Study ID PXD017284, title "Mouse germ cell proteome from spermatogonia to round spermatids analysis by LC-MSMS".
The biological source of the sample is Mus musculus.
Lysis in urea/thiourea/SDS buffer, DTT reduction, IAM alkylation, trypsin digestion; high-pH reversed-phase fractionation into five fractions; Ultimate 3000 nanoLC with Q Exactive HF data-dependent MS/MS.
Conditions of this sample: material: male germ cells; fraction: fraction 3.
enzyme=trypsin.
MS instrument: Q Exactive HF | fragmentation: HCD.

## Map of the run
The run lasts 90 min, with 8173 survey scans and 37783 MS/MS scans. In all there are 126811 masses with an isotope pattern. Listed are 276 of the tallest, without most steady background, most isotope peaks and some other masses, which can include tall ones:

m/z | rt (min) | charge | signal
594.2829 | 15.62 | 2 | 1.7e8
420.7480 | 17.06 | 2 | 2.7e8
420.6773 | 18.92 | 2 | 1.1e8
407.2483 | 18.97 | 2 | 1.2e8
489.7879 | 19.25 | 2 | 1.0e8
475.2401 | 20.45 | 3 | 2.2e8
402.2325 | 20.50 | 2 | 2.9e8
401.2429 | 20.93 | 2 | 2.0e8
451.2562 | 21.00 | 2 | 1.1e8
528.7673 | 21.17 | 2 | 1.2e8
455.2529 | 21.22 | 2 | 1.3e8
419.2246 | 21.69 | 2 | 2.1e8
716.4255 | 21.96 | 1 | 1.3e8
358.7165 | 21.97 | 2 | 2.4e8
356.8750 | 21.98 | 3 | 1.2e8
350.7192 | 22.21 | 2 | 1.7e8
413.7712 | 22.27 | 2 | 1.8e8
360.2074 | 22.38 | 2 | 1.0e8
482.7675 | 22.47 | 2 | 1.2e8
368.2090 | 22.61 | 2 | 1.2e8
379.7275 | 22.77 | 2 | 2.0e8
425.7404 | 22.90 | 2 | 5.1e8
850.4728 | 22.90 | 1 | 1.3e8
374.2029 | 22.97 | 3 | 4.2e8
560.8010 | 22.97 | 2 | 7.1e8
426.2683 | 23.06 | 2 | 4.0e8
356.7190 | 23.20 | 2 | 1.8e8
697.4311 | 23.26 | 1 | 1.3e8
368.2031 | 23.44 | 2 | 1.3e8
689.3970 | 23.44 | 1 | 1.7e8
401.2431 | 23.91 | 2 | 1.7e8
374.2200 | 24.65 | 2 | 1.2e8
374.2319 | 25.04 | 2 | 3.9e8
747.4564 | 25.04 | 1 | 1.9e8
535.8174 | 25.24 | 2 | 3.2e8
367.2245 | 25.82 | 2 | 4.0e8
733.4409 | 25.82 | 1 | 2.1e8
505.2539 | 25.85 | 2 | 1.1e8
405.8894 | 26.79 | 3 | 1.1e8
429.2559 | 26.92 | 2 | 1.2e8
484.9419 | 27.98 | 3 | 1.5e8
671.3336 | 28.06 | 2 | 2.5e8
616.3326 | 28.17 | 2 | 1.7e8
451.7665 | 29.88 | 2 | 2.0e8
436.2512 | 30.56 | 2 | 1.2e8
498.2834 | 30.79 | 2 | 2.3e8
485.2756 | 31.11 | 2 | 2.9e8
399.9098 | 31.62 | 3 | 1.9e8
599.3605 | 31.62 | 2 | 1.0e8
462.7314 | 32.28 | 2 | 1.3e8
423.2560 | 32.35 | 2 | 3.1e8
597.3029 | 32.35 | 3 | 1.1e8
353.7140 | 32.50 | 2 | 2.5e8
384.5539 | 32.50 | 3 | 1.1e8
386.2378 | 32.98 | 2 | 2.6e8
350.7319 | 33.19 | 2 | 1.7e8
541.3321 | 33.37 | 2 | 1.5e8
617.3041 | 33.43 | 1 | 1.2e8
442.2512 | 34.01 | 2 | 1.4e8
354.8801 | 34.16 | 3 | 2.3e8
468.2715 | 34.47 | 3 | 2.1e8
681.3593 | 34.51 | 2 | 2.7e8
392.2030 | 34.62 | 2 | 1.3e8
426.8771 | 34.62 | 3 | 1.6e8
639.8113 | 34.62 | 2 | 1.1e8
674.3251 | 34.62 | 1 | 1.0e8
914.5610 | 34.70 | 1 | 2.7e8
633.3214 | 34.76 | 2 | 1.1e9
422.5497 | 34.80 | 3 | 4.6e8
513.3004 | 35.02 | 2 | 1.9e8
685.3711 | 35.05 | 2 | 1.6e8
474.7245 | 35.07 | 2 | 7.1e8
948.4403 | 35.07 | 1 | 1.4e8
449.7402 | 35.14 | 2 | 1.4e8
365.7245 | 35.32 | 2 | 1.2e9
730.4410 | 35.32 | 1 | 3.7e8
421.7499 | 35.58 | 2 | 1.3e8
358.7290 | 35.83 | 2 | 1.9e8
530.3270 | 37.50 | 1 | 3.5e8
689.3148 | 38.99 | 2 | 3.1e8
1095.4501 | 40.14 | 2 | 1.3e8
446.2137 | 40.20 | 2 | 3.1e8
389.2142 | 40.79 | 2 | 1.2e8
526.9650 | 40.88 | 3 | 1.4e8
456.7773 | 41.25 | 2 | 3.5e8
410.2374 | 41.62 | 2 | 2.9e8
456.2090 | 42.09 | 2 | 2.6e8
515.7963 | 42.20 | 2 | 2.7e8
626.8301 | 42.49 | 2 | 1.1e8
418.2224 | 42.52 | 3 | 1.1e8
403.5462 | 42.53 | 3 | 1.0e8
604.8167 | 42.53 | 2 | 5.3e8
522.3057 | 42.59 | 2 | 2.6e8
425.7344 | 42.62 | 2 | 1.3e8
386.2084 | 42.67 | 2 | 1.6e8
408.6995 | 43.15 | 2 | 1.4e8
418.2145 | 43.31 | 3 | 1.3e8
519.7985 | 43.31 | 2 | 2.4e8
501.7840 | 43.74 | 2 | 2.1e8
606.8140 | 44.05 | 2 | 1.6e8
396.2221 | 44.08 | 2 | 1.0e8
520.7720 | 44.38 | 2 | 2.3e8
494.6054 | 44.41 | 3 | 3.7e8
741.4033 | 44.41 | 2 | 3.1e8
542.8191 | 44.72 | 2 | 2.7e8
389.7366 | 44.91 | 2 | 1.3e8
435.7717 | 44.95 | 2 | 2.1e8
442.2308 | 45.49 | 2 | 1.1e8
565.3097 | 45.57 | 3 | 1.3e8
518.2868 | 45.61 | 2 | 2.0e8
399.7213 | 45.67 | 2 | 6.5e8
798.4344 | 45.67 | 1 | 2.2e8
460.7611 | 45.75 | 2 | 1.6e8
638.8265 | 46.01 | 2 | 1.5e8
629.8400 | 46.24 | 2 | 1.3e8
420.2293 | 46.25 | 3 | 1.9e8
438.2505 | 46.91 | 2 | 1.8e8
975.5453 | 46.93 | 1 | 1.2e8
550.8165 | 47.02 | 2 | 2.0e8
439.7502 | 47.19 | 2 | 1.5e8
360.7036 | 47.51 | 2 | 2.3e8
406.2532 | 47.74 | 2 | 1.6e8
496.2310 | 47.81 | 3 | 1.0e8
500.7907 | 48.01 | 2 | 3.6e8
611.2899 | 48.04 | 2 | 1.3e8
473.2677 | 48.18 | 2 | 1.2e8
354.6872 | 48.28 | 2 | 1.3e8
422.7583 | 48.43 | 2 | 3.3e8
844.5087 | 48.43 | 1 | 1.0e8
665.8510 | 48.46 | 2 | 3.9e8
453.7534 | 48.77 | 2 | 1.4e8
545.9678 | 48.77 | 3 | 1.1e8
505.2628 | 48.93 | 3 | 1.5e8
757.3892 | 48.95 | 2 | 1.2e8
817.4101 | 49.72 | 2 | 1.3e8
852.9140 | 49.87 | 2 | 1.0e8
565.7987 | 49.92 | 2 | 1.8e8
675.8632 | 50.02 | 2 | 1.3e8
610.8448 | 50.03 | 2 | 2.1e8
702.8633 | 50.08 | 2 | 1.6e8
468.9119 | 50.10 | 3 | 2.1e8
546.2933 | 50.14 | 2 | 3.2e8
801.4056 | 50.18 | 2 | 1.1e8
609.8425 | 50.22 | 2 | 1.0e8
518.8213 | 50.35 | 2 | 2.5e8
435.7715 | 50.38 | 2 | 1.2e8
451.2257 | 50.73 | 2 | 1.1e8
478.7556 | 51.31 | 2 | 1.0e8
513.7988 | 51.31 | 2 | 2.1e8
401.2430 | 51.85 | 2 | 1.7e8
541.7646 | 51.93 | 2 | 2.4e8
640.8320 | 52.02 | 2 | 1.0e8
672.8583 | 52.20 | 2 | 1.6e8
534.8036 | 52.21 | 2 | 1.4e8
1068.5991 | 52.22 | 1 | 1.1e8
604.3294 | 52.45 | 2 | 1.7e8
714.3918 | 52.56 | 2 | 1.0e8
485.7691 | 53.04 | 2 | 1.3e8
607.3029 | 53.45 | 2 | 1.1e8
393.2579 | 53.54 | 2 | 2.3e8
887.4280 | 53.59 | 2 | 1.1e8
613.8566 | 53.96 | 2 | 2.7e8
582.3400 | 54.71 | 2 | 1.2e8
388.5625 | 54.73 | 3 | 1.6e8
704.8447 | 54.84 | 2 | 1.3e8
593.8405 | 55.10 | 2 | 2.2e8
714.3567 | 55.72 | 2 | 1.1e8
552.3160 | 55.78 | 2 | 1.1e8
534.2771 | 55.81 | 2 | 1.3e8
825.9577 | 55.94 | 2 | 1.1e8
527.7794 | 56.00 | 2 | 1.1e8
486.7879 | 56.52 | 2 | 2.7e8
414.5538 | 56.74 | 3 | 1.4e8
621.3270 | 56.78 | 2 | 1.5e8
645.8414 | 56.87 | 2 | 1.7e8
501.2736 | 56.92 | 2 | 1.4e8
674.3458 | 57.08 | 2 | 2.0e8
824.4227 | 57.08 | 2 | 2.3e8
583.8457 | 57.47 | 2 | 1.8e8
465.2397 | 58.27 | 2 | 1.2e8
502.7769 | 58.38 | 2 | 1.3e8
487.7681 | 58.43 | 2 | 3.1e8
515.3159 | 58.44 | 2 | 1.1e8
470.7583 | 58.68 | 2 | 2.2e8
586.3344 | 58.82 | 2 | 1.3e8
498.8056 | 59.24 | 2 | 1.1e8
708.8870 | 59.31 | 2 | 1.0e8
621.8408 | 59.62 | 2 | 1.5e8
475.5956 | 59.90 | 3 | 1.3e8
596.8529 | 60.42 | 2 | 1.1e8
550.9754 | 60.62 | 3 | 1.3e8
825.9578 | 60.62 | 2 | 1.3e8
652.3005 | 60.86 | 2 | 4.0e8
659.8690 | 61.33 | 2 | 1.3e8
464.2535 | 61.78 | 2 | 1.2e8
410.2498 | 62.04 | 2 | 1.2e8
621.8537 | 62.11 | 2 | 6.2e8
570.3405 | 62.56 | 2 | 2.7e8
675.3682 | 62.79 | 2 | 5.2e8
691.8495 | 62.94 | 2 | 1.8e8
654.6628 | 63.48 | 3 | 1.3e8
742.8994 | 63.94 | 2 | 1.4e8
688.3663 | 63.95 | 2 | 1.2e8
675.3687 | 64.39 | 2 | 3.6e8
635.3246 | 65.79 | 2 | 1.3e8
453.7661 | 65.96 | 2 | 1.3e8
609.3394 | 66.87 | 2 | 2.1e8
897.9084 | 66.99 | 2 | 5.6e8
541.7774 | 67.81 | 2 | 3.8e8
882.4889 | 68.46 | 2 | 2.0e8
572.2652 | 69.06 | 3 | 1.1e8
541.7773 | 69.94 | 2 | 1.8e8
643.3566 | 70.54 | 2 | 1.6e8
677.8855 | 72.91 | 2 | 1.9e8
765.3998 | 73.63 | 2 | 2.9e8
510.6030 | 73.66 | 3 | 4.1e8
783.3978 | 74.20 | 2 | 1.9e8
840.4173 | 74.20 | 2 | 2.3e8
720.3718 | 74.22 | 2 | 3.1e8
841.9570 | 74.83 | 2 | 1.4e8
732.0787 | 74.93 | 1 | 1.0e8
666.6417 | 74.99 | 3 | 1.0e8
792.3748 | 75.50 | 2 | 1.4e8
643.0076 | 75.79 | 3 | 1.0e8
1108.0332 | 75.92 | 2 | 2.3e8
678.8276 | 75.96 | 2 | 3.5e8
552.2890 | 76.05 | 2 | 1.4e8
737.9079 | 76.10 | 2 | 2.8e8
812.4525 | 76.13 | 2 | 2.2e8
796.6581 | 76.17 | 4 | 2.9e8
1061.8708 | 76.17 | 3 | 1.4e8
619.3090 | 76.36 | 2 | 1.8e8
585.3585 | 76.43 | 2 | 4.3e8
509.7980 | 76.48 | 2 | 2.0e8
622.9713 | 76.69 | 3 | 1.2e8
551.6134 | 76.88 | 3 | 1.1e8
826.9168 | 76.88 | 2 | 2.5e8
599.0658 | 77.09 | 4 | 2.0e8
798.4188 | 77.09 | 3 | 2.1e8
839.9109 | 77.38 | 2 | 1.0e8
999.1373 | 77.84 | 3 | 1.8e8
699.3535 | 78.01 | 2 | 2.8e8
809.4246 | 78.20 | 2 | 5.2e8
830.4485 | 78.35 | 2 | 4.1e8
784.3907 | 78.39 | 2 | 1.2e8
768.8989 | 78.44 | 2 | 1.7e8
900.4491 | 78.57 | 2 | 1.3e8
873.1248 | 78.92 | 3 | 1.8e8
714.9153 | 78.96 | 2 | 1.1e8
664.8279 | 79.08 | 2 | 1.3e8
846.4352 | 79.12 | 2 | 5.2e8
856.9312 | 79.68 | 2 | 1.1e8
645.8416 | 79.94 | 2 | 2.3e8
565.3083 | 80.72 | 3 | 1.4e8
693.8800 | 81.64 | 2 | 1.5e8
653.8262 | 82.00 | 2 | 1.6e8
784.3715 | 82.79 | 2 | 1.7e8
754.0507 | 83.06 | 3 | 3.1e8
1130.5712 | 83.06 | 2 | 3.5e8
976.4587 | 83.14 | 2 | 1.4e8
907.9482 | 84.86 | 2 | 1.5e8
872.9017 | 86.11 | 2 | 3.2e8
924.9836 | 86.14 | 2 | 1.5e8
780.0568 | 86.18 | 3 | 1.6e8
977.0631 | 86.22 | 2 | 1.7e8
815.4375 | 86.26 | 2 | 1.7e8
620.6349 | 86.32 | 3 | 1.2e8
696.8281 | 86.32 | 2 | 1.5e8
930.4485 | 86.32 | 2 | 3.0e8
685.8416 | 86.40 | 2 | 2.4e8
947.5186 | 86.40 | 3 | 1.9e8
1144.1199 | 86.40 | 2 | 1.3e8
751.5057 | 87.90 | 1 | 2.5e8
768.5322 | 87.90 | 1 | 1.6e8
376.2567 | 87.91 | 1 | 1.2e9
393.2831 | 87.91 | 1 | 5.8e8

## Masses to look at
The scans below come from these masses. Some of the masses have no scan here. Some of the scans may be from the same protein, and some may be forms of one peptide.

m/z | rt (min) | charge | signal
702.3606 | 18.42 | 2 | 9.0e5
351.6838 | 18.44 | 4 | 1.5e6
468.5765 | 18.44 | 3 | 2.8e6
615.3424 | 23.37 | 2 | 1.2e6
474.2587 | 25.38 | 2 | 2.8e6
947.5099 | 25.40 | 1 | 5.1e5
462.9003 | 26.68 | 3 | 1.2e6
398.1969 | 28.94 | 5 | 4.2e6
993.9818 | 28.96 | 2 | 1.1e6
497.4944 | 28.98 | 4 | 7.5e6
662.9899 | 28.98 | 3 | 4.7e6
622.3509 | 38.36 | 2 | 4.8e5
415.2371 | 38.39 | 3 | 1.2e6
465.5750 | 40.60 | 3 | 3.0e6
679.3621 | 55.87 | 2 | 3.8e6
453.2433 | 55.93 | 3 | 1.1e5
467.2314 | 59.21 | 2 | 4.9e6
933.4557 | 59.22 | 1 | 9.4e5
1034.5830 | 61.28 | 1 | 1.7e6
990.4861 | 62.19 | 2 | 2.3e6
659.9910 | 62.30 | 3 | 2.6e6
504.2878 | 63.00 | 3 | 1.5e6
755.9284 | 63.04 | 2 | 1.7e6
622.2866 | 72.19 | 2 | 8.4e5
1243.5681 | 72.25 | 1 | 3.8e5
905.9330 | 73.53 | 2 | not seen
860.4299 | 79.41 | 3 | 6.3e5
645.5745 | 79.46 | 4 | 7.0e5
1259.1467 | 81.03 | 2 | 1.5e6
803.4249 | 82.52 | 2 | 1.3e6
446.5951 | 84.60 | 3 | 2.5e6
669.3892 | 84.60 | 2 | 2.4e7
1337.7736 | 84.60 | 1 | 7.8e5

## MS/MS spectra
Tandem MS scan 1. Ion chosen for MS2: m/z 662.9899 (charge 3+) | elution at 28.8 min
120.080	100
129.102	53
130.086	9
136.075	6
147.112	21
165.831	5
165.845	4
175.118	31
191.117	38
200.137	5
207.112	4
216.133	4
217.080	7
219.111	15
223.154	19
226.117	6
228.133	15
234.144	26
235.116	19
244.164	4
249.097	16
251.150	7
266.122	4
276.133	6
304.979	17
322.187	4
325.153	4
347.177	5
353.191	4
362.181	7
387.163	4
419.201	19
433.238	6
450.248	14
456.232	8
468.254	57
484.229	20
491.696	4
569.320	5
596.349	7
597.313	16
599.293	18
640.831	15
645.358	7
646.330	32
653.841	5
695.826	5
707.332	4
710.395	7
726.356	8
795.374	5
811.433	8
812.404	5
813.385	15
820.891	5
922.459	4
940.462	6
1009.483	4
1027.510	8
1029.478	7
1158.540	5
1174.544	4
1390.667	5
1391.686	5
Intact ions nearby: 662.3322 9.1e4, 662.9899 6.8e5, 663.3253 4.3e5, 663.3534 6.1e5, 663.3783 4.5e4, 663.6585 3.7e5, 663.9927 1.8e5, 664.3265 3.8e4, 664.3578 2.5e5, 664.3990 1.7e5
Ions assigned: 120.080 is F immonium, 129.102 is y1-H2O, 130.086 is y1-NH3, 147.112 is y1, 191.117 is a2, 216.133 is y2-H2O, 217.080 is int(ES), 219.111 is b2, 223.154 is int(HI-CO), 226.117 is y4-NH3++, 234.144 is y2, 235.116 is int(PH), 251.150 is int(HI), 266.122 is int(QH), 276.133 is int(FQ), 347.177 is b3, 353.191 is y3-H2O, 450.248 is y4-H2O, 456.232 is a4, 468.254 is y4, 484.229 is b4, 569.320 is a5, 596.349 is y5, 597.313 is b5, 695.826 is y12++, 710.395 is y6, 726.356 is b6, 795.374 is b7-H2O, 811.433 is y7, 813.385 is b7, 820.891 is y14++, 922.459 is y8-H2O, 1027.510 is y9, 1029.478 is b9-H2O, 1390.667 is y12
First choice: AFQHIESFSETNKPHSK
Est. probability: 0.99
Source protein: E3 ubiquitin-protein ligase TRIP12 (Trip12, G5E870)

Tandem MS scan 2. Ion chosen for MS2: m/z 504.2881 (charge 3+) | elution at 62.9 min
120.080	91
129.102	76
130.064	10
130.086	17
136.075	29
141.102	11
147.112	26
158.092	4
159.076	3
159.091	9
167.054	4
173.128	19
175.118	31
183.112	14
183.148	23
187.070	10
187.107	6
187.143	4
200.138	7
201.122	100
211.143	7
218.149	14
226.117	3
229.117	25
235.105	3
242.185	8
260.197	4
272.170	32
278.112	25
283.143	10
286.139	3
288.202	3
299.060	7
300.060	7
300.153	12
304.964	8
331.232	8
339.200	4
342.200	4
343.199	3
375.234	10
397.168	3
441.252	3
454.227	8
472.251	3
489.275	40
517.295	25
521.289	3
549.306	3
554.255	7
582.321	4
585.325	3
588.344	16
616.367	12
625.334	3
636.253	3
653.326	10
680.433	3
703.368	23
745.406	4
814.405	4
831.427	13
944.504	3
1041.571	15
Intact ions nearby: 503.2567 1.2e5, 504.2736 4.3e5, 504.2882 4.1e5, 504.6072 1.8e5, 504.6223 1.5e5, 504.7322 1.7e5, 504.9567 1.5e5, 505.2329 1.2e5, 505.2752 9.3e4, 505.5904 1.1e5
Ions assigned: 158.092 is y1-NH3, 175.118 is y1, 201.122 is a2, 229.117 is b2, 288.202 is y2, 339.200 is int(PIQ), 342.200 is b3, 375.234 is y3, 454.227 is int(PIQD), 472.251 is y4-NH3, 489.275 is y4, 521.289 is y9++, 585.325 is y10++, 588.344 is y5, 680.433 is b6, 703.368 is y6, 814.405 is y7-NH3, 831.427 is y7, 944.504 is y8, 1041.571 is y9
First choice: DLLKPIQDVNSLR
Est. probability: 0.99
Source protein: Lysine-specific demethylase 3A (Kdm3a, Q6PCM1)

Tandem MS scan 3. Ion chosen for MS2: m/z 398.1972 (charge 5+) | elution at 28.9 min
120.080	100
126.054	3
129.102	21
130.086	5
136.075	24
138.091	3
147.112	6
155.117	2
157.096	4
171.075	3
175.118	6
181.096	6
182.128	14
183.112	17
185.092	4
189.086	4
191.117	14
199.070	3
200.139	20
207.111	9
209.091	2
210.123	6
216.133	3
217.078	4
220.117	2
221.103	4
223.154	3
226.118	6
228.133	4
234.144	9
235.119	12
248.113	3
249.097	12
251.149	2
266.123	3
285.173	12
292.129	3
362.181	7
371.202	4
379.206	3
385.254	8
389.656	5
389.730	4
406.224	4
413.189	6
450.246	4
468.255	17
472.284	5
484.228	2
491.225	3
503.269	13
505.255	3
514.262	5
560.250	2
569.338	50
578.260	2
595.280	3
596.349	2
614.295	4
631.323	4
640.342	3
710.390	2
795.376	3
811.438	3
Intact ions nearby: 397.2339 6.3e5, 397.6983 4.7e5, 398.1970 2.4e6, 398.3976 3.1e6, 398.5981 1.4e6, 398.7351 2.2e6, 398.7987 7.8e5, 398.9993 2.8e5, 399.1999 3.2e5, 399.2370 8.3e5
Same neutral mass as scan 1, in a different charge state and at about the same time. Shared peaks include that scan's b4, y1, y2, y4, y5, y6 and y7.
Ions assigned: 120.080 is F immonium, 129.102 is y1-H2O, 130.086 is y1-NH3, 147.112 is y1, 191.117 is a2, 216.133 is y2-H2O, 226.118 is y4-NH3++, 234.144 is y2, 371.202 is y3, 379.206 is int(QHI), 406.224 is y7++, 413.189 is int(FQH), 450.246 is y4-H2O, 468.255 is y4, 484.228 is b4, 505.255 is y9-H2O++, 514.262 is y9++, 596.349 is y5, 614.295 is b16+++, 710.390 is y6, 795.376 is b7-H2O, 811.438 is y7
First choice: AFQHIESFSETNKPHSK
Est. probability: 0.99
Source protein: E3 ubiquitin-protein ligase TRIP12 (Trip12, G5E870)

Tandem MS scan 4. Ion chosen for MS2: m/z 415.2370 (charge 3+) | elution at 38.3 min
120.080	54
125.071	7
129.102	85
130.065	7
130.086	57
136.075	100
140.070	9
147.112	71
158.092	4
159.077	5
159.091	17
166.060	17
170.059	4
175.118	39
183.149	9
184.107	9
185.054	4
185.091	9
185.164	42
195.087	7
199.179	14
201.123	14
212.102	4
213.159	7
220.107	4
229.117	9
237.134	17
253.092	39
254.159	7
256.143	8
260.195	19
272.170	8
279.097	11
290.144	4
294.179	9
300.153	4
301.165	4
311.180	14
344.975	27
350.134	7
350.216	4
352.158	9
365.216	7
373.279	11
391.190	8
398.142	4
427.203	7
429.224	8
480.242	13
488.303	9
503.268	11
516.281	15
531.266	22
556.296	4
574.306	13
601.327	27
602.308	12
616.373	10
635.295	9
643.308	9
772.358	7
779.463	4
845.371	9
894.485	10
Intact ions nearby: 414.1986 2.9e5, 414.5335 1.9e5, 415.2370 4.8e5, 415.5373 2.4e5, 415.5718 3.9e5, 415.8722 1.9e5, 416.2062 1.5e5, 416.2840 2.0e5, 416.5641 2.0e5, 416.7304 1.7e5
Ions assigned: 129.102 is y1-H2O, 130.086 is y1-NH3, 136.075 is Y immonium, 147.112 is y1, 185.164 is a2, 213.159 is b2, 260.195 is y2, 350.216 is b3, 352.158 is int(VHD), 373.279 is y3, 488.303 is y4, 516.281 is y8++, 779.463 is y6, 894.485 is y7
First choice: IVHDYKDILK
Est. probability: 0.99
Source protein: Histone acetyltransferase p300 (Ep300, B2RWS6)
Probably mixed in: RPGYGAYDAFK, 3+, precursor 415.54. Ions: 254.159 is b2, 294.179 is y2, 311.180 is b3, 365.216 is y3, 480.242 is y4, 531.266 is b5, 643.308 is y5

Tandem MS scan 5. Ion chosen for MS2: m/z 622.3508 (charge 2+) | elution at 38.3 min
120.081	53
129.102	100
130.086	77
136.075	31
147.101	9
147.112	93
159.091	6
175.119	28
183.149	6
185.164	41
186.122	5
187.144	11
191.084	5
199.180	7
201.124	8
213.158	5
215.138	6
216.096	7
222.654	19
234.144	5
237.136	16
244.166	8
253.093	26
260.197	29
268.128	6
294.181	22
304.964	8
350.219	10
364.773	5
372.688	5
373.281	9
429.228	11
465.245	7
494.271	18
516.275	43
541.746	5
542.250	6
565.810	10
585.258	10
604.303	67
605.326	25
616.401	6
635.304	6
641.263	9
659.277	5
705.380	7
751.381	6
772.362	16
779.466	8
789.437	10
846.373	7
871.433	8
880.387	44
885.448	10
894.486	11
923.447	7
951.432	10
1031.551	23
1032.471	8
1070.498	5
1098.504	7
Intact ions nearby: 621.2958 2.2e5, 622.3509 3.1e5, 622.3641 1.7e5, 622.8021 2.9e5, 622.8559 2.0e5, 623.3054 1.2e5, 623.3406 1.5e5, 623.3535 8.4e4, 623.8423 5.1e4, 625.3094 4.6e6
Same neutral mass as scan 4, in a different charge state and at about the same time. Recurring here: that scan's b2, b3, y1, y2, y3, y6, y7 and y8++.
Ions assigned: 129.102 is y1-H2O, 130.086 is y1-NH3, 136.075 is Y immonium, 147.112 is y1, 185.164 is a2, 213.158 is b2, 260.197 is y2, 350.219 is b3, 373.281 is y3, 465.245 is b4, 516.275 is y8++, 565.810 is y9++, 616.401 is y5, 779.466 is y6, 871.433 is b7, 894.486 is y7, 1031.551 is y8
First choice: IVHDYKDILK
Est. probability: 0.99
Source protein: Histone acetyltransferase p300 (Ep300, B2RWS6)

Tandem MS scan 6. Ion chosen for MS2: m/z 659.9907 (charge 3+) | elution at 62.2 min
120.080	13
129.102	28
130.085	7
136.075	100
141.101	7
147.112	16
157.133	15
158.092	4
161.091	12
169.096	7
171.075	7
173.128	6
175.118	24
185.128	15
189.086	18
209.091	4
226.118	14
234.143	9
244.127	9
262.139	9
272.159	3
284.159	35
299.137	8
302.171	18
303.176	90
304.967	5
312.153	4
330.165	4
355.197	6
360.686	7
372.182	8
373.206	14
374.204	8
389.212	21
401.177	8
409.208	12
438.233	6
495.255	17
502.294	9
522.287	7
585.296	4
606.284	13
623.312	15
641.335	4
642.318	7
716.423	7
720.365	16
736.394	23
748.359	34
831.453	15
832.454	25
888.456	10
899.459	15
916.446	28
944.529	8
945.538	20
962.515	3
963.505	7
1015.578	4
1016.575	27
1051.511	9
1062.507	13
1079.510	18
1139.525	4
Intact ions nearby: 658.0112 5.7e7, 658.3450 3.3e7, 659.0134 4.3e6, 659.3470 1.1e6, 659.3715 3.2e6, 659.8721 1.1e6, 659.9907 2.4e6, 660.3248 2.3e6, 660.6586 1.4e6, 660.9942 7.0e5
Ions assigned: 120.080 is F immonium, 129.102 is y1-H2O, 130.085 is y1-NH3, 136.075 is Y immonium, 147.112 is y1, 234.143 is y2, 438.233 is y4, 495.255 is y5, 585.296 is b5, 606.284 is y6-NH3, 623.312 is y6, 720.365 is a6, 736.394 is y7, 748.359 is b6, 888.456 is a8, 899.459 is y8, 916.446 is b8, 1051.511 is a9, 1079.510 is b9
First choice: LREEGYPAYYLQGGFSK
Est. probability: 0.99
Source protein: Dual specificity protein phosphatase (Dusp9, Q7TNL7)
Probably mixed in: TSIAIDTIINQK, 2+, precursor 658.87. Ions: 189.086 is b2, 302.171 is b3, 373.206 is b4, 389.212 is y3, 502.294 is y4, 716.423 is y6, 831.453 is y7, 1015.578 is y9

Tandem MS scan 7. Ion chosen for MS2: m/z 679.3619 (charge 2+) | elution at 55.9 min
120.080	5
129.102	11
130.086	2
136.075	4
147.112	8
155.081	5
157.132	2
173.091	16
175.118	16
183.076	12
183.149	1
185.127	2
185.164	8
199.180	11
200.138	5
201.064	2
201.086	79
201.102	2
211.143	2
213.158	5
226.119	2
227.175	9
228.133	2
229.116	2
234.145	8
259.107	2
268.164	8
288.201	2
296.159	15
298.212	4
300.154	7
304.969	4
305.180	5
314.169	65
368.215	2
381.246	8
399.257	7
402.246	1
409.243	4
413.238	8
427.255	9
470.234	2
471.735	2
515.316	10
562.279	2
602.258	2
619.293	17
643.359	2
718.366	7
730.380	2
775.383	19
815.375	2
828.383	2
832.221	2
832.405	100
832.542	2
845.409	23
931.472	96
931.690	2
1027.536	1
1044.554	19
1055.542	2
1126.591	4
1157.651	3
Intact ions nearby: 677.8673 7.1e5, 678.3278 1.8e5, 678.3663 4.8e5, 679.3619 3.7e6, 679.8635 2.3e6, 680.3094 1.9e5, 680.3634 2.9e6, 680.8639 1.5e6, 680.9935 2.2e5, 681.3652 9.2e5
Ions assigned: 157.132 is int(AL-CO), 173.091 is a2, 175.118 is y1, 183.076 is b2-H2O, 185.127 is int(AL), 185.164 is int(IV-CO), 199.180 is int(LI-CO), 200.138 is int(NL-CO), 201.086 is b2, 213.158 is int(IV), 227.175 is int(LI), 228.133 is int(NL), 288.201 is y2, 296.159 is b3-H2O, 298.212 is int(ALI), 314.169 is b3, 399.257 is a4, 402.246 is y3, 409.243 is b4-H2O, 427.255 is b4, 562.279 is y4, 619.293 is y5, 718.366 is y6, 775.383 is y7, 815.375 is y8-NH3, 832.405 is y8, 931.472 is y9, 1027.536 is y10-NH3, 1044.554 is y10, 1157.651 is y11
First choice: EALIVGGVGC(+57.02)NLR
Est. probability: 0.99
Source protein: tRNA N6-adenosine threonylcarbamoyltransferase (Osgep, Q8BWU5)

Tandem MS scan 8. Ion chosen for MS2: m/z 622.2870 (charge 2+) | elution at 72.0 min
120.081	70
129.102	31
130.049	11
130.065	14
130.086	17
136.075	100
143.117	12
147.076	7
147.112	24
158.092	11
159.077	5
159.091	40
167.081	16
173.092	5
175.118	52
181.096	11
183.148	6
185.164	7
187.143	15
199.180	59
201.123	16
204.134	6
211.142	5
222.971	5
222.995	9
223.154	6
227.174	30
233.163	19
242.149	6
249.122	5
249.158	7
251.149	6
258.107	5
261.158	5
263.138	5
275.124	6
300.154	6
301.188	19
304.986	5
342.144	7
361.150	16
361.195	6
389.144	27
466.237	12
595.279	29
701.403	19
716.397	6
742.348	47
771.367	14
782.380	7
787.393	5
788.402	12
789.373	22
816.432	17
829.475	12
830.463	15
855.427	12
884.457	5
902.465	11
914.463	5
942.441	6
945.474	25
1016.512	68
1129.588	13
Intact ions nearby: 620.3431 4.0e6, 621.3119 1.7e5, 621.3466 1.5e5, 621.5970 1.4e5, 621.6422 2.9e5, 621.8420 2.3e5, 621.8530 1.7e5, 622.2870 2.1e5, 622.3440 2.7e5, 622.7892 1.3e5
Ions assigned: 120.081 is F immonium, 136.075 is Y immonium, 158.092 is y1-NH3, 175.118 is y1, 361.150 is a3, 389.144 is b3, 466.237 is y3, 595.279 is y4, 742.348 is y5, 855.427 is y6
First choice: (-17.03)-QNYLFEQYR
Est. probability: 0.99
Source protein: Cysteine--tRNA ligase, cytoplasmic (Cars1, Q9ER72)

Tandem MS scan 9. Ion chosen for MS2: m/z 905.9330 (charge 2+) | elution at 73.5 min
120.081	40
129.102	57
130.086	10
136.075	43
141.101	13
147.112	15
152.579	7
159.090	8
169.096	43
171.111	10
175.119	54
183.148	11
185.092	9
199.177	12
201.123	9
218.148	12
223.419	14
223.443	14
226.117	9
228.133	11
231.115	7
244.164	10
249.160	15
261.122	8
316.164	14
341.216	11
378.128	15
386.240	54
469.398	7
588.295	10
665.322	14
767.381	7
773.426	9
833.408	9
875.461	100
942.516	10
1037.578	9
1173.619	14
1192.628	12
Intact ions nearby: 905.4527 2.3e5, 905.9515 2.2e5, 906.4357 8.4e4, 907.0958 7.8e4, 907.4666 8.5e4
Ions assigned: 120.081 is F immonium, 136.075 is Y immonium, 175.119 is y1, 378.128 is b3, 665.322 is y5, 875.461 is y7, 1173.619 is y10
First choice: FDDLM(+15.99)ANIPLPEYTR
Est. probability: 0.90
Source protein: Lysine-specific demethylase 3A (Kdm3a, Q6PCM1)

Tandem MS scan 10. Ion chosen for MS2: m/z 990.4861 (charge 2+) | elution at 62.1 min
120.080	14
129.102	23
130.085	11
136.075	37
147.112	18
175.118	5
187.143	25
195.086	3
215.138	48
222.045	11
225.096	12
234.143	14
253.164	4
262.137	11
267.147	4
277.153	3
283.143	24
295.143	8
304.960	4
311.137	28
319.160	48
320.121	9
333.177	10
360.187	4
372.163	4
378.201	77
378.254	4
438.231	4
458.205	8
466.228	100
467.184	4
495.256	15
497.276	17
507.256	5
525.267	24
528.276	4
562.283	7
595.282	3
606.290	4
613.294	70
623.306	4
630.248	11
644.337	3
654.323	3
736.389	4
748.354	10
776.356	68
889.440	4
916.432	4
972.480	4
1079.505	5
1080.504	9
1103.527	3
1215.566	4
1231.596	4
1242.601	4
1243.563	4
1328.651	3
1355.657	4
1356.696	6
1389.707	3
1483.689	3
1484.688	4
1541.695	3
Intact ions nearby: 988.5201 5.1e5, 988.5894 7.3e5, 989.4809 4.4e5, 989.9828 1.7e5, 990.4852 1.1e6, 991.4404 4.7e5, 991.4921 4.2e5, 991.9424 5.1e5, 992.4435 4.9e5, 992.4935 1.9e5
Ions assigned: 120.080 is F immonium, 129.102 is y1-H2O, 130.085 is y1-NH3, 136.075 is Y immonium, 147.112 is y1, 234.143 is y2, 253.164 is b2-NH3, 438.231 is y4, 495.256 is y5, 528.276 is b4, 606.290 is y6-NH3, 623.306 is y6, 736.389 is y7, 748.354 is b6, 916.432 is b16++, 1079.505 is b9, 1080.504 is b9 iso1, 1355.657 is b11, 1483.689 is b12, 1484.688 is b12 iso1
First choice: LREEGYPAYYLQGGFSK as its M+2 isotope
Est. probability: 0.98
Source protein: Dual specificity protein phosphatase (Dusp9, Q7TNL7)

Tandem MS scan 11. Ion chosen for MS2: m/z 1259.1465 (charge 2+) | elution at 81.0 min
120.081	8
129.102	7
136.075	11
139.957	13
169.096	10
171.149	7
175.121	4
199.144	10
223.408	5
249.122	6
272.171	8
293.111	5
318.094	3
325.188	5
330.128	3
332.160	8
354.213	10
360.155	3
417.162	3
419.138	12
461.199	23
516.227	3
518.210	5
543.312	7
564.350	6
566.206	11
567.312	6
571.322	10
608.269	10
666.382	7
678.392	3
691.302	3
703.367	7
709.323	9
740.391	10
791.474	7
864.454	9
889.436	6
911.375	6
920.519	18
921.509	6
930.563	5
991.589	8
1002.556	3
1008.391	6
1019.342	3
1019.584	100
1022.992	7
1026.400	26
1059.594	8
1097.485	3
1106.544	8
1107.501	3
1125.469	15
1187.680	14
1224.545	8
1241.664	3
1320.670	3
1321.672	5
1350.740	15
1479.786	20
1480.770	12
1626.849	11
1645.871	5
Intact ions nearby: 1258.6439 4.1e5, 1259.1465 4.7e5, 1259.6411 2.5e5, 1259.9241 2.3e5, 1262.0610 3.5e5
Ions assigned: none
First choice: none found

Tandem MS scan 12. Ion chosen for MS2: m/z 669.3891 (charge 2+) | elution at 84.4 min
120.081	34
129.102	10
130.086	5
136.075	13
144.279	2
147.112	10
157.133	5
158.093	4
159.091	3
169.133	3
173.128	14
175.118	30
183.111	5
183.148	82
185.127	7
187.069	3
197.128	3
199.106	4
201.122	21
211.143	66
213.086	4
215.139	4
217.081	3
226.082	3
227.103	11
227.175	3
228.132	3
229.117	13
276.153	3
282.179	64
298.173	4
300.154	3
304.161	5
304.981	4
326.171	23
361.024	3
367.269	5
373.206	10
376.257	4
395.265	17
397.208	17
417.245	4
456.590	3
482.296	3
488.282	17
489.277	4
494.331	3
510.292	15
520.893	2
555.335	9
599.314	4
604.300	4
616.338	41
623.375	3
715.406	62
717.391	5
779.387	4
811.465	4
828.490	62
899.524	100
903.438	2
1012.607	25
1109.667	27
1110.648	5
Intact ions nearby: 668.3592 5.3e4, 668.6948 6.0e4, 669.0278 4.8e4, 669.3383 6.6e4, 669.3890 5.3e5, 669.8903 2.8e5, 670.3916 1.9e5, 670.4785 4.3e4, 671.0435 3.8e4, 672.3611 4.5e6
Ions assigned: 157.133 is int(LA-CO), 158.093 is y1-NH3, 175.118 is y1, 183.148 is int(PL-CO), 185.127 is int(LA), 201.122 is a2, 211.143 is int(PL), 213.086 is int(DP), 228.132 is int(VQ), 229.117 is b2, 282.179 is int(PLA), 298.173 is a3, 304.161 is y2, 326.171 is b3, 395.265 is int(PLAL), 397.208 is int(DPLA), 417.245 is y3, 482.296 is a5, 488.282 is y4, 494.331 is int(PLALV), 510.292 is b5, 555.335 is y10++, 599.314 is y5-NH3, 616.338 is y5, 623.375 is b6, 715.406 is y6, 811.465 is y7-NH3, 828.490 is y7, 899.524 is y8, 1012.607 is y9, 1109.667 is y10
First choice: IDPLALVQAIER
Est. probability: 0.99
Source protein: E3 ubiquitin-protein ligase TRIP12 (Trip12, G5E870)

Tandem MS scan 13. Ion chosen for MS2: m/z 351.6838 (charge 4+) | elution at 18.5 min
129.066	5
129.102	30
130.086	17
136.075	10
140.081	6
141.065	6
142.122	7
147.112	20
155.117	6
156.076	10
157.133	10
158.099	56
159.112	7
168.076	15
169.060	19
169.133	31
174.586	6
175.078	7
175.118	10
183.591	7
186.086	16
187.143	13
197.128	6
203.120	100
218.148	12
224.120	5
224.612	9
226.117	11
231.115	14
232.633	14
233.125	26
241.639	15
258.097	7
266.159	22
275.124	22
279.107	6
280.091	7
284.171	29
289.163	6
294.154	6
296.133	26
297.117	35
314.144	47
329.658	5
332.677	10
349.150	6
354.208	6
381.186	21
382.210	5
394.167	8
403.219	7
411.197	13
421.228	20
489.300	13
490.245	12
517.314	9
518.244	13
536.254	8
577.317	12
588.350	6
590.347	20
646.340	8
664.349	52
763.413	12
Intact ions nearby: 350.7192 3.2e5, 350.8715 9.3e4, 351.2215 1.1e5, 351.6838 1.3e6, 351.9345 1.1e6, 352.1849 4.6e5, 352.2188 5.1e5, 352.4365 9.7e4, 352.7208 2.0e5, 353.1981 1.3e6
Ions assigned: 129.102 is y1-H2O, 130.086 is y1-NH3, 147.112 is y1, 168.076 is b2-H2O, 169.060 is b2-NH3, 186.086 is b2, 266.159 is y2-H2O, 284.171 is y2, 289.163 is y5++, 294.154 is int(GVH), 296.133 is b3-H2O, 297.117 is b3-NH3, 314.144 is b3, 332.677 is y6++, 381.186 is int(SGVH), 382.210 is y7++, 394.167 is b4-NH3, 403.219 is y3-H2O, 411.197 is b4, 421.228 is y3, 577.317 is y5, 646.340 is y6-H2O, 664.349 is y6, 763.413 is y7
First choice: QGQPVMVSGVHHK
Est. probability: 0.99
Source protein: Lysine-specific demethylase 3A (Kdm3a, Q6PCM1)

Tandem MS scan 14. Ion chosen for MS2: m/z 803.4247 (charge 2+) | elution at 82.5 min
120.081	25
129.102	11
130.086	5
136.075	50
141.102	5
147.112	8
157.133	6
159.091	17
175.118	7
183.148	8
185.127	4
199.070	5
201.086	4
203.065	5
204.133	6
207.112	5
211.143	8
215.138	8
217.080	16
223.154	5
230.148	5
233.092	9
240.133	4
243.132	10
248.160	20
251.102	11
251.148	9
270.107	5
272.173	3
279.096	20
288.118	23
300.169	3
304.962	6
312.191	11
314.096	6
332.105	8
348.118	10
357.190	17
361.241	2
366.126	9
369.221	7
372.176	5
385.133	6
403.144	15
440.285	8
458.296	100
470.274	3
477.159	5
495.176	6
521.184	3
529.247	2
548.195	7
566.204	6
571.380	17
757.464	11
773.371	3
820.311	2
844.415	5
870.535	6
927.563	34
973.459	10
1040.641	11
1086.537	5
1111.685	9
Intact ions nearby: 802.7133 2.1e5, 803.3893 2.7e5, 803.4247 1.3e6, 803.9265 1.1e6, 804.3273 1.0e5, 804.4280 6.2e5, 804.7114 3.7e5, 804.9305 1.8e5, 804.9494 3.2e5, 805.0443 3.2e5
Ions assigned: 129.102 is y1-H2O, 130.086 is y1-NH3, 136.075 is Y immonium, 147.112 is y1, 157.133 is int(AI-CO), 159.091 is W immonium, 183.148 is int(LP-CO), 185.127 is int(AI), 199.070 is int(SE-H2O), 201.086 is int(EA), 203.065 is int(DS), 211.143 is int(LP), 215.138 is int(LT), 217.080 is int(SE), 230.148 is y2-H2O, 248.160 is y2, 251.102 is a2, 270.107 is int(SEA-H2O), 272.173 is int(LW-CO), 279.096 is b2, 288.118 is int(SEA), 300.169 is int(LW), 312.191 is int(PLT), 314.096 is int(DSE-H2O), 332.105 is int(DSE), 348.118 is b3-H2O, 357.190 is int(GLW), 361.241 is y3, 366.126 is b3, 403.144 is int(DSEA), 440.285 is y4-H2O, 458.296 is y4, 470.274 is int(IGLW), 477.159 is b4-H2O, 495.176 is b4, 548.195 is b5-H2O, 566.204 is b5, 571.380 is y5, 757.464 is y6, 870.535 is y7, 927.563 is y8, 1040.641 is y9, 1111.685 is y10
First choice: YDSEAIGLWLPLTK
Est. probability: 0.99
Source protein: Lysine-specific demethylase 3A (Kdm3a, Q6PCM1)

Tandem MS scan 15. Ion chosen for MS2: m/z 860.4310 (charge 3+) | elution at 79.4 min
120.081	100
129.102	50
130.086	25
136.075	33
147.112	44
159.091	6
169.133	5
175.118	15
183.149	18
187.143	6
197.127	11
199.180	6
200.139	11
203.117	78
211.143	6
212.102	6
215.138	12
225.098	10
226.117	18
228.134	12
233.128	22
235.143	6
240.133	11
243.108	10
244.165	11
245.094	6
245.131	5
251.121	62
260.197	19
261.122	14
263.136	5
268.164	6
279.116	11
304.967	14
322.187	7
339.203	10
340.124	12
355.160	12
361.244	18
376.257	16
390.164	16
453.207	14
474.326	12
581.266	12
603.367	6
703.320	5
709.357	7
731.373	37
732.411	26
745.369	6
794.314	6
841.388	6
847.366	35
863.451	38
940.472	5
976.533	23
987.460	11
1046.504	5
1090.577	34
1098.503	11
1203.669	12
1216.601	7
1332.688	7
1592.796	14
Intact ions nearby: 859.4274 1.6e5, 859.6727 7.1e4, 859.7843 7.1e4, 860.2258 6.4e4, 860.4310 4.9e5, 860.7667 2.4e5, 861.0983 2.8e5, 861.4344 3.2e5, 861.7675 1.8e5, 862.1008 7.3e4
Ions assigned: 120.081 is F immonium, 129.102 is y1-H2O, 130.086 is y1-NH3, 136.075 is Y immonium, 147.112 is y1, 187.143 is int(LT-CO), 197.127 is int(LT-H2O), 200.139 is int(IN-CO), 215.138 is int(LT), 225.098 is int(SH), 228.134 is int(IN), 233.128 is int(PY-CO), 245.131 is int(LM), 251.121 is a2, 260.197 is y2, 261.122 is int(PY), 279.116 is b2, 340.124 is int(N(+0.98)SH), 361.244 is y3, 390.164 is int(PYE), 453.207 is int(N(+0.98)SHL), 474.326 is y4, 603.367 is y5, 732.411 is y6, 745.369 is b12++, 863.451 is y7, 976.533 is y8, 987.460 is b8, 1090.577 is y9, 1203.669 is y10, 1216.601 is y20++, 1332.688 is y11, 1592.796 is y13
First choice: FMN(+0.98)SHLQKPYEINLMEELTLK
Est. probability: 0.95
Source protein: Probable ATP-dependent RNA helicase DDX6 (Ddx6, P54823)

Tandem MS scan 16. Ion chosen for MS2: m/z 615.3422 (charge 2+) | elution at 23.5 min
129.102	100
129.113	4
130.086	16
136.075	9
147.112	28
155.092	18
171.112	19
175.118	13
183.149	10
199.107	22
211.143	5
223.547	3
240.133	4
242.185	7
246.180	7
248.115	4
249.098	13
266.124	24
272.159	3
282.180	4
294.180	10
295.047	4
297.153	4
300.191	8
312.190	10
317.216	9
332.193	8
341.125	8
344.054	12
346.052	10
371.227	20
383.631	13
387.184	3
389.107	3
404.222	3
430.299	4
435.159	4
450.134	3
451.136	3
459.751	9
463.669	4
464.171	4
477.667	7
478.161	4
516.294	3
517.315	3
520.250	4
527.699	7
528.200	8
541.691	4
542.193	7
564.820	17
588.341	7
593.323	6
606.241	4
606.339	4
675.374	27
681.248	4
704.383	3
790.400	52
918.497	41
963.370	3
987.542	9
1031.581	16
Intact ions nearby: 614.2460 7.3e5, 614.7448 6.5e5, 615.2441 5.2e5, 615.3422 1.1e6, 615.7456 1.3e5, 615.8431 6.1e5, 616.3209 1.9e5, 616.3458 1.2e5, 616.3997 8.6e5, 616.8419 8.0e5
Ions assigned: 129.113 is R immonium, 171.112 is a2, 175.118 is y1, 199.107 is b2, 272.159 is int(SAI), 294.180 is b3-H2O, 312.190 is b3, 387.184 is int(DSAI), 404.222 is y3, 459.751 is y8++, 516.294 is y9++, 564.820 is y10++, 588.341 is y5, 606.339 is prec-H2O++, 675.374 is y6, 790.400 is y7, 918.497 is y8, 1031.581 is y9
First choice: TPLKDSAITQR
Est. probability: 0.99
Source protein: tRNA N6-adenosine threonylcarbamoyltransferase (Osgep, Q8BWU5)

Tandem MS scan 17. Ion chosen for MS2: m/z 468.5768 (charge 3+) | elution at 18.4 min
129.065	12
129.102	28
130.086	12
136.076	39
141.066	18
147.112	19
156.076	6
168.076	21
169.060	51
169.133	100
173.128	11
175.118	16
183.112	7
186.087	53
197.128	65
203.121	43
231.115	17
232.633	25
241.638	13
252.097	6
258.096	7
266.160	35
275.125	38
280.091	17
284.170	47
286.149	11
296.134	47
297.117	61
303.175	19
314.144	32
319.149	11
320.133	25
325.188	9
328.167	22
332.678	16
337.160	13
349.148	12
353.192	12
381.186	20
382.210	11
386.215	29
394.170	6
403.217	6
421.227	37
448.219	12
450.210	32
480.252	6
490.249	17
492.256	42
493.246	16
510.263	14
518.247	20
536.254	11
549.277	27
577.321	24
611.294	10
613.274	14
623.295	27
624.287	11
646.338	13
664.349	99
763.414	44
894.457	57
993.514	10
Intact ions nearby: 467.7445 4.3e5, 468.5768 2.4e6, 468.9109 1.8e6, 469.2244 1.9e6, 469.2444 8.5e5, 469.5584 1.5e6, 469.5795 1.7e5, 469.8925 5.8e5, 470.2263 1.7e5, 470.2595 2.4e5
Same neutral mass as scan 13, in a different charge state and at about the same time. Shared peaks include that scan's y1, y2, y3, y5, y6, y6++, y7 and y7++.
Ions assigned: 129.102 is y1-H2O, 130.086 is y1-NH3, 147.112 is y1, 168.076 is b2-H2O, 169.060 is b2-NH3, 169.133 is int(PV-CO), 186.087 is b2, 197.128 is int(PV), 203.121 is int(VM-CO), 231.115 is int(VM), 266.160 is y2-H2O, 275.125 is int(HH), 284.170 is y2, 286.149 is a3, 296.134 is b3-H2O, 297.117 is b3-NH3, 314.144 is b3, 325.188 is int(QPV), 328.167 is int(PVM), 332.678 is y6++, 381.186 is int(SGVH), 382.210 is y7++, 394.170 is b4-NH3, 403.217 is y3-H2O, 421.227 is y3, 492.256 is b5-H2O, 510.263 is b5, 577.321 is y5, 623.295 is b6-H2O, 646.338 is y6-H2O, 664.349 is y6, 763.414 is y7, 894.457 is y8, 993.514 is y9
First choice: QGQPVMVSGVHHK
Est. probability: 0.99
Source protein: Lysine-specific demethylase 3A (Kdm3a, Q6PCM1)

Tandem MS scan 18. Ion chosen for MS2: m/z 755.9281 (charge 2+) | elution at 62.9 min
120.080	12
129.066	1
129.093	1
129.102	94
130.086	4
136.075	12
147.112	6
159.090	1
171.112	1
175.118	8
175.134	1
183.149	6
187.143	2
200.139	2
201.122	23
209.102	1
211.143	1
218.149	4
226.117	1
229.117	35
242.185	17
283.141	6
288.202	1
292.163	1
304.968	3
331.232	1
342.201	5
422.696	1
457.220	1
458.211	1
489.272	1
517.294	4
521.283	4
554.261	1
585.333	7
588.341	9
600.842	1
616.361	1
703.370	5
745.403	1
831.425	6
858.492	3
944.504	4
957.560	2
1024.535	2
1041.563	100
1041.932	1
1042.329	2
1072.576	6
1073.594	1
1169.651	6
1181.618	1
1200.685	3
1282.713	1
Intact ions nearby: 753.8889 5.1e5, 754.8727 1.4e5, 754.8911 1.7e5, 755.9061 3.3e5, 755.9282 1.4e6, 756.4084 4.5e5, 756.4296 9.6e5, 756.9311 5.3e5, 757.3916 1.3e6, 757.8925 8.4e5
The same neutral mass as scan 2, at another charge and at about the same time. Shared peaks include scan 2's y4, y5, y6, y7, y8, y9, y9++ and y10++.
Ions assigned: 175.118 is y1, 183.149 is int(PI-CO), 201.122 is a2, 211.143 is int(PI), 229.117 is b2, 242.185 is int(LK), 288.202 is y2, 342.201 is b3, 489.272 is y4, 521.283 is y9++, 585.333 is y10++, 588.341 is y5, 703.370 is y6, 831.425 is y7, 944.504 is y8, 1024.535 is y9-NH3, 1041.563 is y9, 1169.651 is y10
First choice: DLLKPIQDVNSLR
Est. probability: 0.99
Source protein: Lysine-specific demethylase 3A (Kdm3a, Q6PCM1)

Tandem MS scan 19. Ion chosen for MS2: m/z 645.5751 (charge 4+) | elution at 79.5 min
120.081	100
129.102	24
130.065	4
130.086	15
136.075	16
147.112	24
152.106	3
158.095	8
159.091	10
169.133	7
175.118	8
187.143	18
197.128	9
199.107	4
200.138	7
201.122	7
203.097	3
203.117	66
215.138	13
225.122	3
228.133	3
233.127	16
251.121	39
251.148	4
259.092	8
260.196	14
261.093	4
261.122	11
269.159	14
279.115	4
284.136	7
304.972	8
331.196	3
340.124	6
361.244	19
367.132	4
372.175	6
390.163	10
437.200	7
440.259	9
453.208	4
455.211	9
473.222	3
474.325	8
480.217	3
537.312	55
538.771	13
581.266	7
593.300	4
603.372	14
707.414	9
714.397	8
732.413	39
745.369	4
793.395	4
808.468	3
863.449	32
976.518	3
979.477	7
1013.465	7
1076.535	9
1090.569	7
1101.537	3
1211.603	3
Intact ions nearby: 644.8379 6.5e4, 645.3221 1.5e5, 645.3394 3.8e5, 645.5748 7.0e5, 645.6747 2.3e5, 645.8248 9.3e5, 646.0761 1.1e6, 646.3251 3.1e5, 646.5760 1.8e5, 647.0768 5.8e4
The same neutral mass as scan 15, in a different charge state and at about the same time. Shared peaks include scan 15's y1, y2, y3, y4, y5, y6, y7 and y9.
Ions assigned: 120.081 is F immonium, 129.102 is y1-H2O, 130.086 is y1-NH3, 136.075 is Y immonium, 147.112 is y1, 187.143 is int(LT-CO), 197.128 is int(LT-H2O), 200.138 is int(IN-CO), 215.138 is int(LT), 228.133 is int(IN), 233.127 is int(PY-CO), 251.121 is a2, 251.148 is int(HL), 259.092 is int(EE), 260.196 is y2, 261.122 is int(PY), 279.115 is b2, 340.124 is int(N(+0.98)SH), 361.244 is y3, 372.175 is int(EEL), 390.163 is int(PYE), 453.208 is int(N(+0.98)SHL), 473.222 is int(EELT), 474.325 is y4, 603.372 is y5, 714.397 is y6-H2O, 732.413 is y6, 745.369 is b12++, 863.449 is y7, 1090.569 is y9
First choice: FMN(+0.98)SHLQKPYEINLMEELTLK
Est. probability: 0.70
Source protein: Probable ATP-dependent RNA helicase DDX6 (Ddx6, P54823), if the peptide is right

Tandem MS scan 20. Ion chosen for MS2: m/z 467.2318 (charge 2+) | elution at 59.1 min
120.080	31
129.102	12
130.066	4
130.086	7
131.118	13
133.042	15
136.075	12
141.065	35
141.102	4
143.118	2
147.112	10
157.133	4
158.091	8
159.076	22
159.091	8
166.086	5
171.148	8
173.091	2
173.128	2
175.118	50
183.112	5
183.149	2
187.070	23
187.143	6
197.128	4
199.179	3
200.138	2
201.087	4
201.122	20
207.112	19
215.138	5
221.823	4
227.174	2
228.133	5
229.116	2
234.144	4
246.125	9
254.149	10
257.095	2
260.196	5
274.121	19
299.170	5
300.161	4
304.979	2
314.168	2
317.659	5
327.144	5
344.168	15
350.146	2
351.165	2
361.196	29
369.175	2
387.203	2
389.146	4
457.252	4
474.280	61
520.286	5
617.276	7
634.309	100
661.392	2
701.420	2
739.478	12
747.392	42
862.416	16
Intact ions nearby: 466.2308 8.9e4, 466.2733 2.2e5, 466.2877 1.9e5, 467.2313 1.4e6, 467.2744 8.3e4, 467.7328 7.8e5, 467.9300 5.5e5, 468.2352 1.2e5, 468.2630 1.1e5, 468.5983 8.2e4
Ions assigned: 133.042 is C(cam) immonium, 158.091 is y1-NH3, 159.076 is a2, 159.091 is W immonium, 175.118 is y1, 187.070 is b2, 201.122 is int(DL-CO), 229.116 is int(DL), 246.125 is int(LC(+57.02)-CO), 274.121 is int(LC(+57.02)), 317.659 is y4++, 344.168 is y2-NH3, 361.196 is y2, 387.203 is int(LC(+57.02)L), 389.146 is int(DLC(+57.02)), 457.252 is y3-NH3, 474.280 is y3, 634.309 is y4, 747.392 is y5, 862.416 is y6
First choice: ADLC(+57.02)LWR
Est. probability: 0.99
Source protein: E3 ubiquitin-protein ligase TRIP12 (Trip12, G5E870)

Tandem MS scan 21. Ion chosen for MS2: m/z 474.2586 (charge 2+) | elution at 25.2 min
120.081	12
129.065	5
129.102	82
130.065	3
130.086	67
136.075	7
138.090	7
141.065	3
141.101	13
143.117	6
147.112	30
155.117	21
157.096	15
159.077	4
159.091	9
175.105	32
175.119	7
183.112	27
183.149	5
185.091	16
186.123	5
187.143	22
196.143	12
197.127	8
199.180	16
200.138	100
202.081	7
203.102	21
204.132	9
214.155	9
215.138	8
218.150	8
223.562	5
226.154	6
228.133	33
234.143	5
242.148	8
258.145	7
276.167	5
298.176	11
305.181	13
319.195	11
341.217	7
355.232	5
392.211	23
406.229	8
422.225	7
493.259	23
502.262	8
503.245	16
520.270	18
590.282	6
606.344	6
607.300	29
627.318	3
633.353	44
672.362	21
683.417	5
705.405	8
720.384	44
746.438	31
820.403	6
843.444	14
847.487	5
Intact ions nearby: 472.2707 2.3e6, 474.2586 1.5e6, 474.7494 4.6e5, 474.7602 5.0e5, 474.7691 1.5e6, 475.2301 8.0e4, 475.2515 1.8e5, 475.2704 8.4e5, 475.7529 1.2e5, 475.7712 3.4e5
Ions assigned: 129.102 is y1-H2O, 130.086 is y1-NH3, 147.112 is y1, 200.138 is a2, 218.150 is y2, 228.133 is b2, 319.195 is y3, 341.217 is b3, 406.229 is y4, 493.259 is y5, 607.300 is y6, 720.384 is y7
First choice: NLLNSSTAK
Est. probability: 0.99
Source protein: Lysine-specific demethylase 3A (Kdm3a, Q6PCM1)

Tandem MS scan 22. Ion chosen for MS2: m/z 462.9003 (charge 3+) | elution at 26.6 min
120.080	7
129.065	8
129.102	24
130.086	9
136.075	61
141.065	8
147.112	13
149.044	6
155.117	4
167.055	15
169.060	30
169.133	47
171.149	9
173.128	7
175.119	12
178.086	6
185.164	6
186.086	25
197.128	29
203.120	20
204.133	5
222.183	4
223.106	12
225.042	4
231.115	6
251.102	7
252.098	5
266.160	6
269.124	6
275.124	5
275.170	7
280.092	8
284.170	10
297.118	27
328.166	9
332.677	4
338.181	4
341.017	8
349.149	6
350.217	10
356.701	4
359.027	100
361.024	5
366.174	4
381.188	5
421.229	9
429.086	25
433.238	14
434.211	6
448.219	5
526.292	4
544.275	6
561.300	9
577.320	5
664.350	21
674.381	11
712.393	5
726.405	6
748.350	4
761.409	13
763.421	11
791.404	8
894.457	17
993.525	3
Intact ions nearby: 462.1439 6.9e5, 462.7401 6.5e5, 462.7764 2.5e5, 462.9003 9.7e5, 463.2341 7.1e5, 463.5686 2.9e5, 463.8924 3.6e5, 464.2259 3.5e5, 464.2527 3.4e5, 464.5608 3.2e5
Against scan 13, the neutral mass is about 17.03 Da lighter. The peaks in common include that scan's y1, y2, y3, y5, y6, y6++ and y7. Shifted by that mass: scan 13's b2 to 169.060, b3 to 297.118.
Ions assigned: 129.102 is y1-H2O, 130.086 is y1-NH3, 141.065 is a2, 147.112 is y1, 169.060 is b2, 266.160 is y2-H2O, 269.124 is a3, 280.092 is b3-NH3, 284.170 is y2, 297.118 is b3, 328.166 is int(PVM), 332.677 is y6++, 381.188 is int(SGVH), 421.229 is y3, 577.320 is y5, 664.350 is y6, 763.421 is y7, 894.457 is y8, 993.525 is y9
First choice: (-17.03)-QGQPVMVSGVHHK
Est. probability: 0.99
Source protein: Lysine-specific demethylase 3A (Kdm3a, Q6PCM1)
Probably mixed in: YSLQSAAGK, 2+, precursor 462.74. Ions: 204.133 is y2, 251.102 is b2, 275.170 is y3, 433.238 is y5, 561.300 is y6, 674.381 is y7, 761.409 is y8

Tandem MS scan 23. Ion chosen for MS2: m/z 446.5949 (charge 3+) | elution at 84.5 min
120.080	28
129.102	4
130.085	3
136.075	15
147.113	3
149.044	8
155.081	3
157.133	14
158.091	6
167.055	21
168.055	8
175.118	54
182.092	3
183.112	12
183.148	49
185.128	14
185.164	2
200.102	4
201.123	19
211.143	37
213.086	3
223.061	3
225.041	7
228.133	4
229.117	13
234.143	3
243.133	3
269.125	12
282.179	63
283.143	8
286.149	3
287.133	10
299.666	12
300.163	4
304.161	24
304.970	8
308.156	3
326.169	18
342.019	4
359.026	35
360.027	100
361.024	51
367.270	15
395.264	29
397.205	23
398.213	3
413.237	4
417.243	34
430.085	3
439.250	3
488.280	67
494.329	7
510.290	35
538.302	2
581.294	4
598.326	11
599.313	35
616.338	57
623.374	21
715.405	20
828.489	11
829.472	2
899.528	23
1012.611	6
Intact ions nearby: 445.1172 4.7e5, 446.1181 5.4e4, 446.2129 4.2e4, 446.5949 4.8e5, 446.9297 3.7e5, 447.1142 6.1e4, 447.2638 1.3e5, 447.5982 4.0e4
Same neutral mass as scan 12, in a different charge state and at about the same time. The peaks in common include scan 12's y2, y3, y4, y5, y6, y7, y8 and y9.
Ions assigned: 157.133 is int(LA-CO), 158.091 is y1-NH3, 175.118 is y1, 183.148 is int(PL-CO), 185.128 is int(LA), 200.102 is int(QA), 201.123 is a2, 211.143 is int(PL), 213.086 is int(DP), 228.133 is int(VQ), 229.117 is b2, 243.133 is int(IE), 282.179 is int(PLA), 286.149 is y2-H2O, 287.133 is y2-NH3, 299.666 is y5-H2O++, 300.163 is y5-NH3++, 304.161 is y2, 308.156 is b3-H2O, 326.169 is b3, 395.264 is int(PLAL), 397.205 is int(DPLA), 417.243 is y3, 439.250 is b4, 488.280 is y4, 494.329 is int(PLALV), 510.290 is b5, 598.326 is y5-H2O, 599.313 is y5-NH3, 616.338 is y5, 623.374 is b6, 715.405 is y6, 828.489 is y7, 899.528 is y8, 1012.611 is y9
First choice: IDPLALVQAIER
Est. probability: 0.99
Source protein: E3 ubiquitin-protein ligase TRIP12 (Trip12, G5E870)

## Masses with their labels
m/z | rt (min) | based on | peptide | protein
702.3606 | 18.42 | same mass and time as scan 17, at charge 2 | QGQPVMVSGVHHK | Kdm3a
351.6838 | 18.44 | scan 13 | QGQPVMVSGVHHK | Kdm3a
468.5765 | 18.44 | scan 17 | QGQPVMVSGVHHK | Kdm3a
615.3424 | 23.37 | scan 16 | TPLKDSAITQR | Osgep
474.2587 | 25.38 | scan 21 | NLLNSSTAK | Kdm3a
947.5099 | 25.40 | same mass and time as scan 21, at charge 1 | NLLNSSTAK | Kdm3a
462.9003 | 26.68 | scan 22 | (-17.03)-QGQPVMVSGVHHK | Kdm3a
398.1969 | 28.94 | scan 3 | AFQHIESFSETNKPHSK | Trip12
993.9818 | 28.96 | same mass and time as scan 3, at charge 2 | AFQHIESFSETNKPHSK | Trip12
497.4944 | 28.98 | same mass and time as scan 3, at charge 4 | AFQHIESFSETNKPHSK | Trip12
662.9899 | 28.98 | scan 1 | AFQHIESFSETNKPHSK | Trip12
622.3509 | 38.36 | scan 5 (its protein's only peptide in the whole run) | IVHDYKDILK | Ep300 (rests on one peptide)
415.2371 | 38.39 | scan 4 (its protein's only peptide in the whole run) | IVHDYKDILK | Ep300 (rests on one peptide)
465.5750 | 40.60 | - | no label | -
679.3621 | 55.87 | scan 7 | EALIVGGVGC(+57.02)NLR | Osgep
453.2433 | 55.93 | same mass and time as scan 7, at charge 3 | EALIVGGVGC(+57.02)NLR | Osgep
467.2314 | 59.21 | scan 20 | ADLC(+57.02)LWR | Trip12
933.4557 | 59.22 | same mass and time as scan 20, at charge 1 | ADLC(+57.02)LWR | Trip12
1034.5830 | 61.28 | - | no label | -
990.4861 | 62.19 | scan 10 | LREEGYPAYYLQGGFSK as its M+2 isotope | Dusp9
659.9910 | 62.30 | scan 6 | LREEGYPAYYLQGGFSK | Dusp9
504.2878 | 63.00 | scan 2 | DLLKPIQDVNSLR | Kdm3a
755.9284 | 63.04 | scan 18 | DLLKPIQDVNSLR | Kdm3a
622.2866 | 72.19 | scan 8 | (-17.03)-QNYLFEQYR | Cars1
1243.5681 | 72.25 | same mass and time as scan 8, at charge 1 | (-17.03)-QNYLFEQYR | Cars1
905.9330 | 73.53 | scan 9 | FDDLM(+15.99)ANIPLPEYTR | Kdm3a
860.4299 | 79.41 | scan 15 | FMN(+0.98)SHLQKPYEINLMEELTLK | Ddx6
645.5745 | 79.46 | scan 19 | FMN(+0.98)SHLQKPYEINLMEELTLK (uncertain) | Ddx6, if the peptide is right
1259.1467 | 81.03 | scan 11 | no label | -
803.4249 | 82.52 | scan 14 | YDSEAIGLWLPLTK | Kdm3a
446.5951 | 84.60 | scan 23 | IDPLALVQAIER | Trip12
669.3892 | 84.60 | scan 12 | IDPLALVQAIER | Trip12
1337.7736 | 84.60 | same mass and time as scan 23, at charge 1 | IDPLALVQAIER | Trip12

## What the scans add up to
- Scans 1, 3, 12, 20 and 23: 3 peptides of E3 ubiquitin-protein ligase TRIP12 (Trip12, G5E870). These scans cover residues 94-110, 1322-1333 and 1678-1684 of its 2025 residues.
- Scans 2, 9, 13, 14, 17, 18, 21 and 22: 5 peptides of Lysine-specific demethylase 3A (Kdm3a, Q6PCM1). These scans cover residues 145-157, 595-608, 887-895, 972-984 and 1064-1078 of its 1323 residues.
- Scans 7 and 16: 2 peptides of tRNA N6-adenosine threonylcarbamoyltransferase (Osgep, Q8BWU5). These scans cover residues 256-268 and 313-323 of its 335 residues.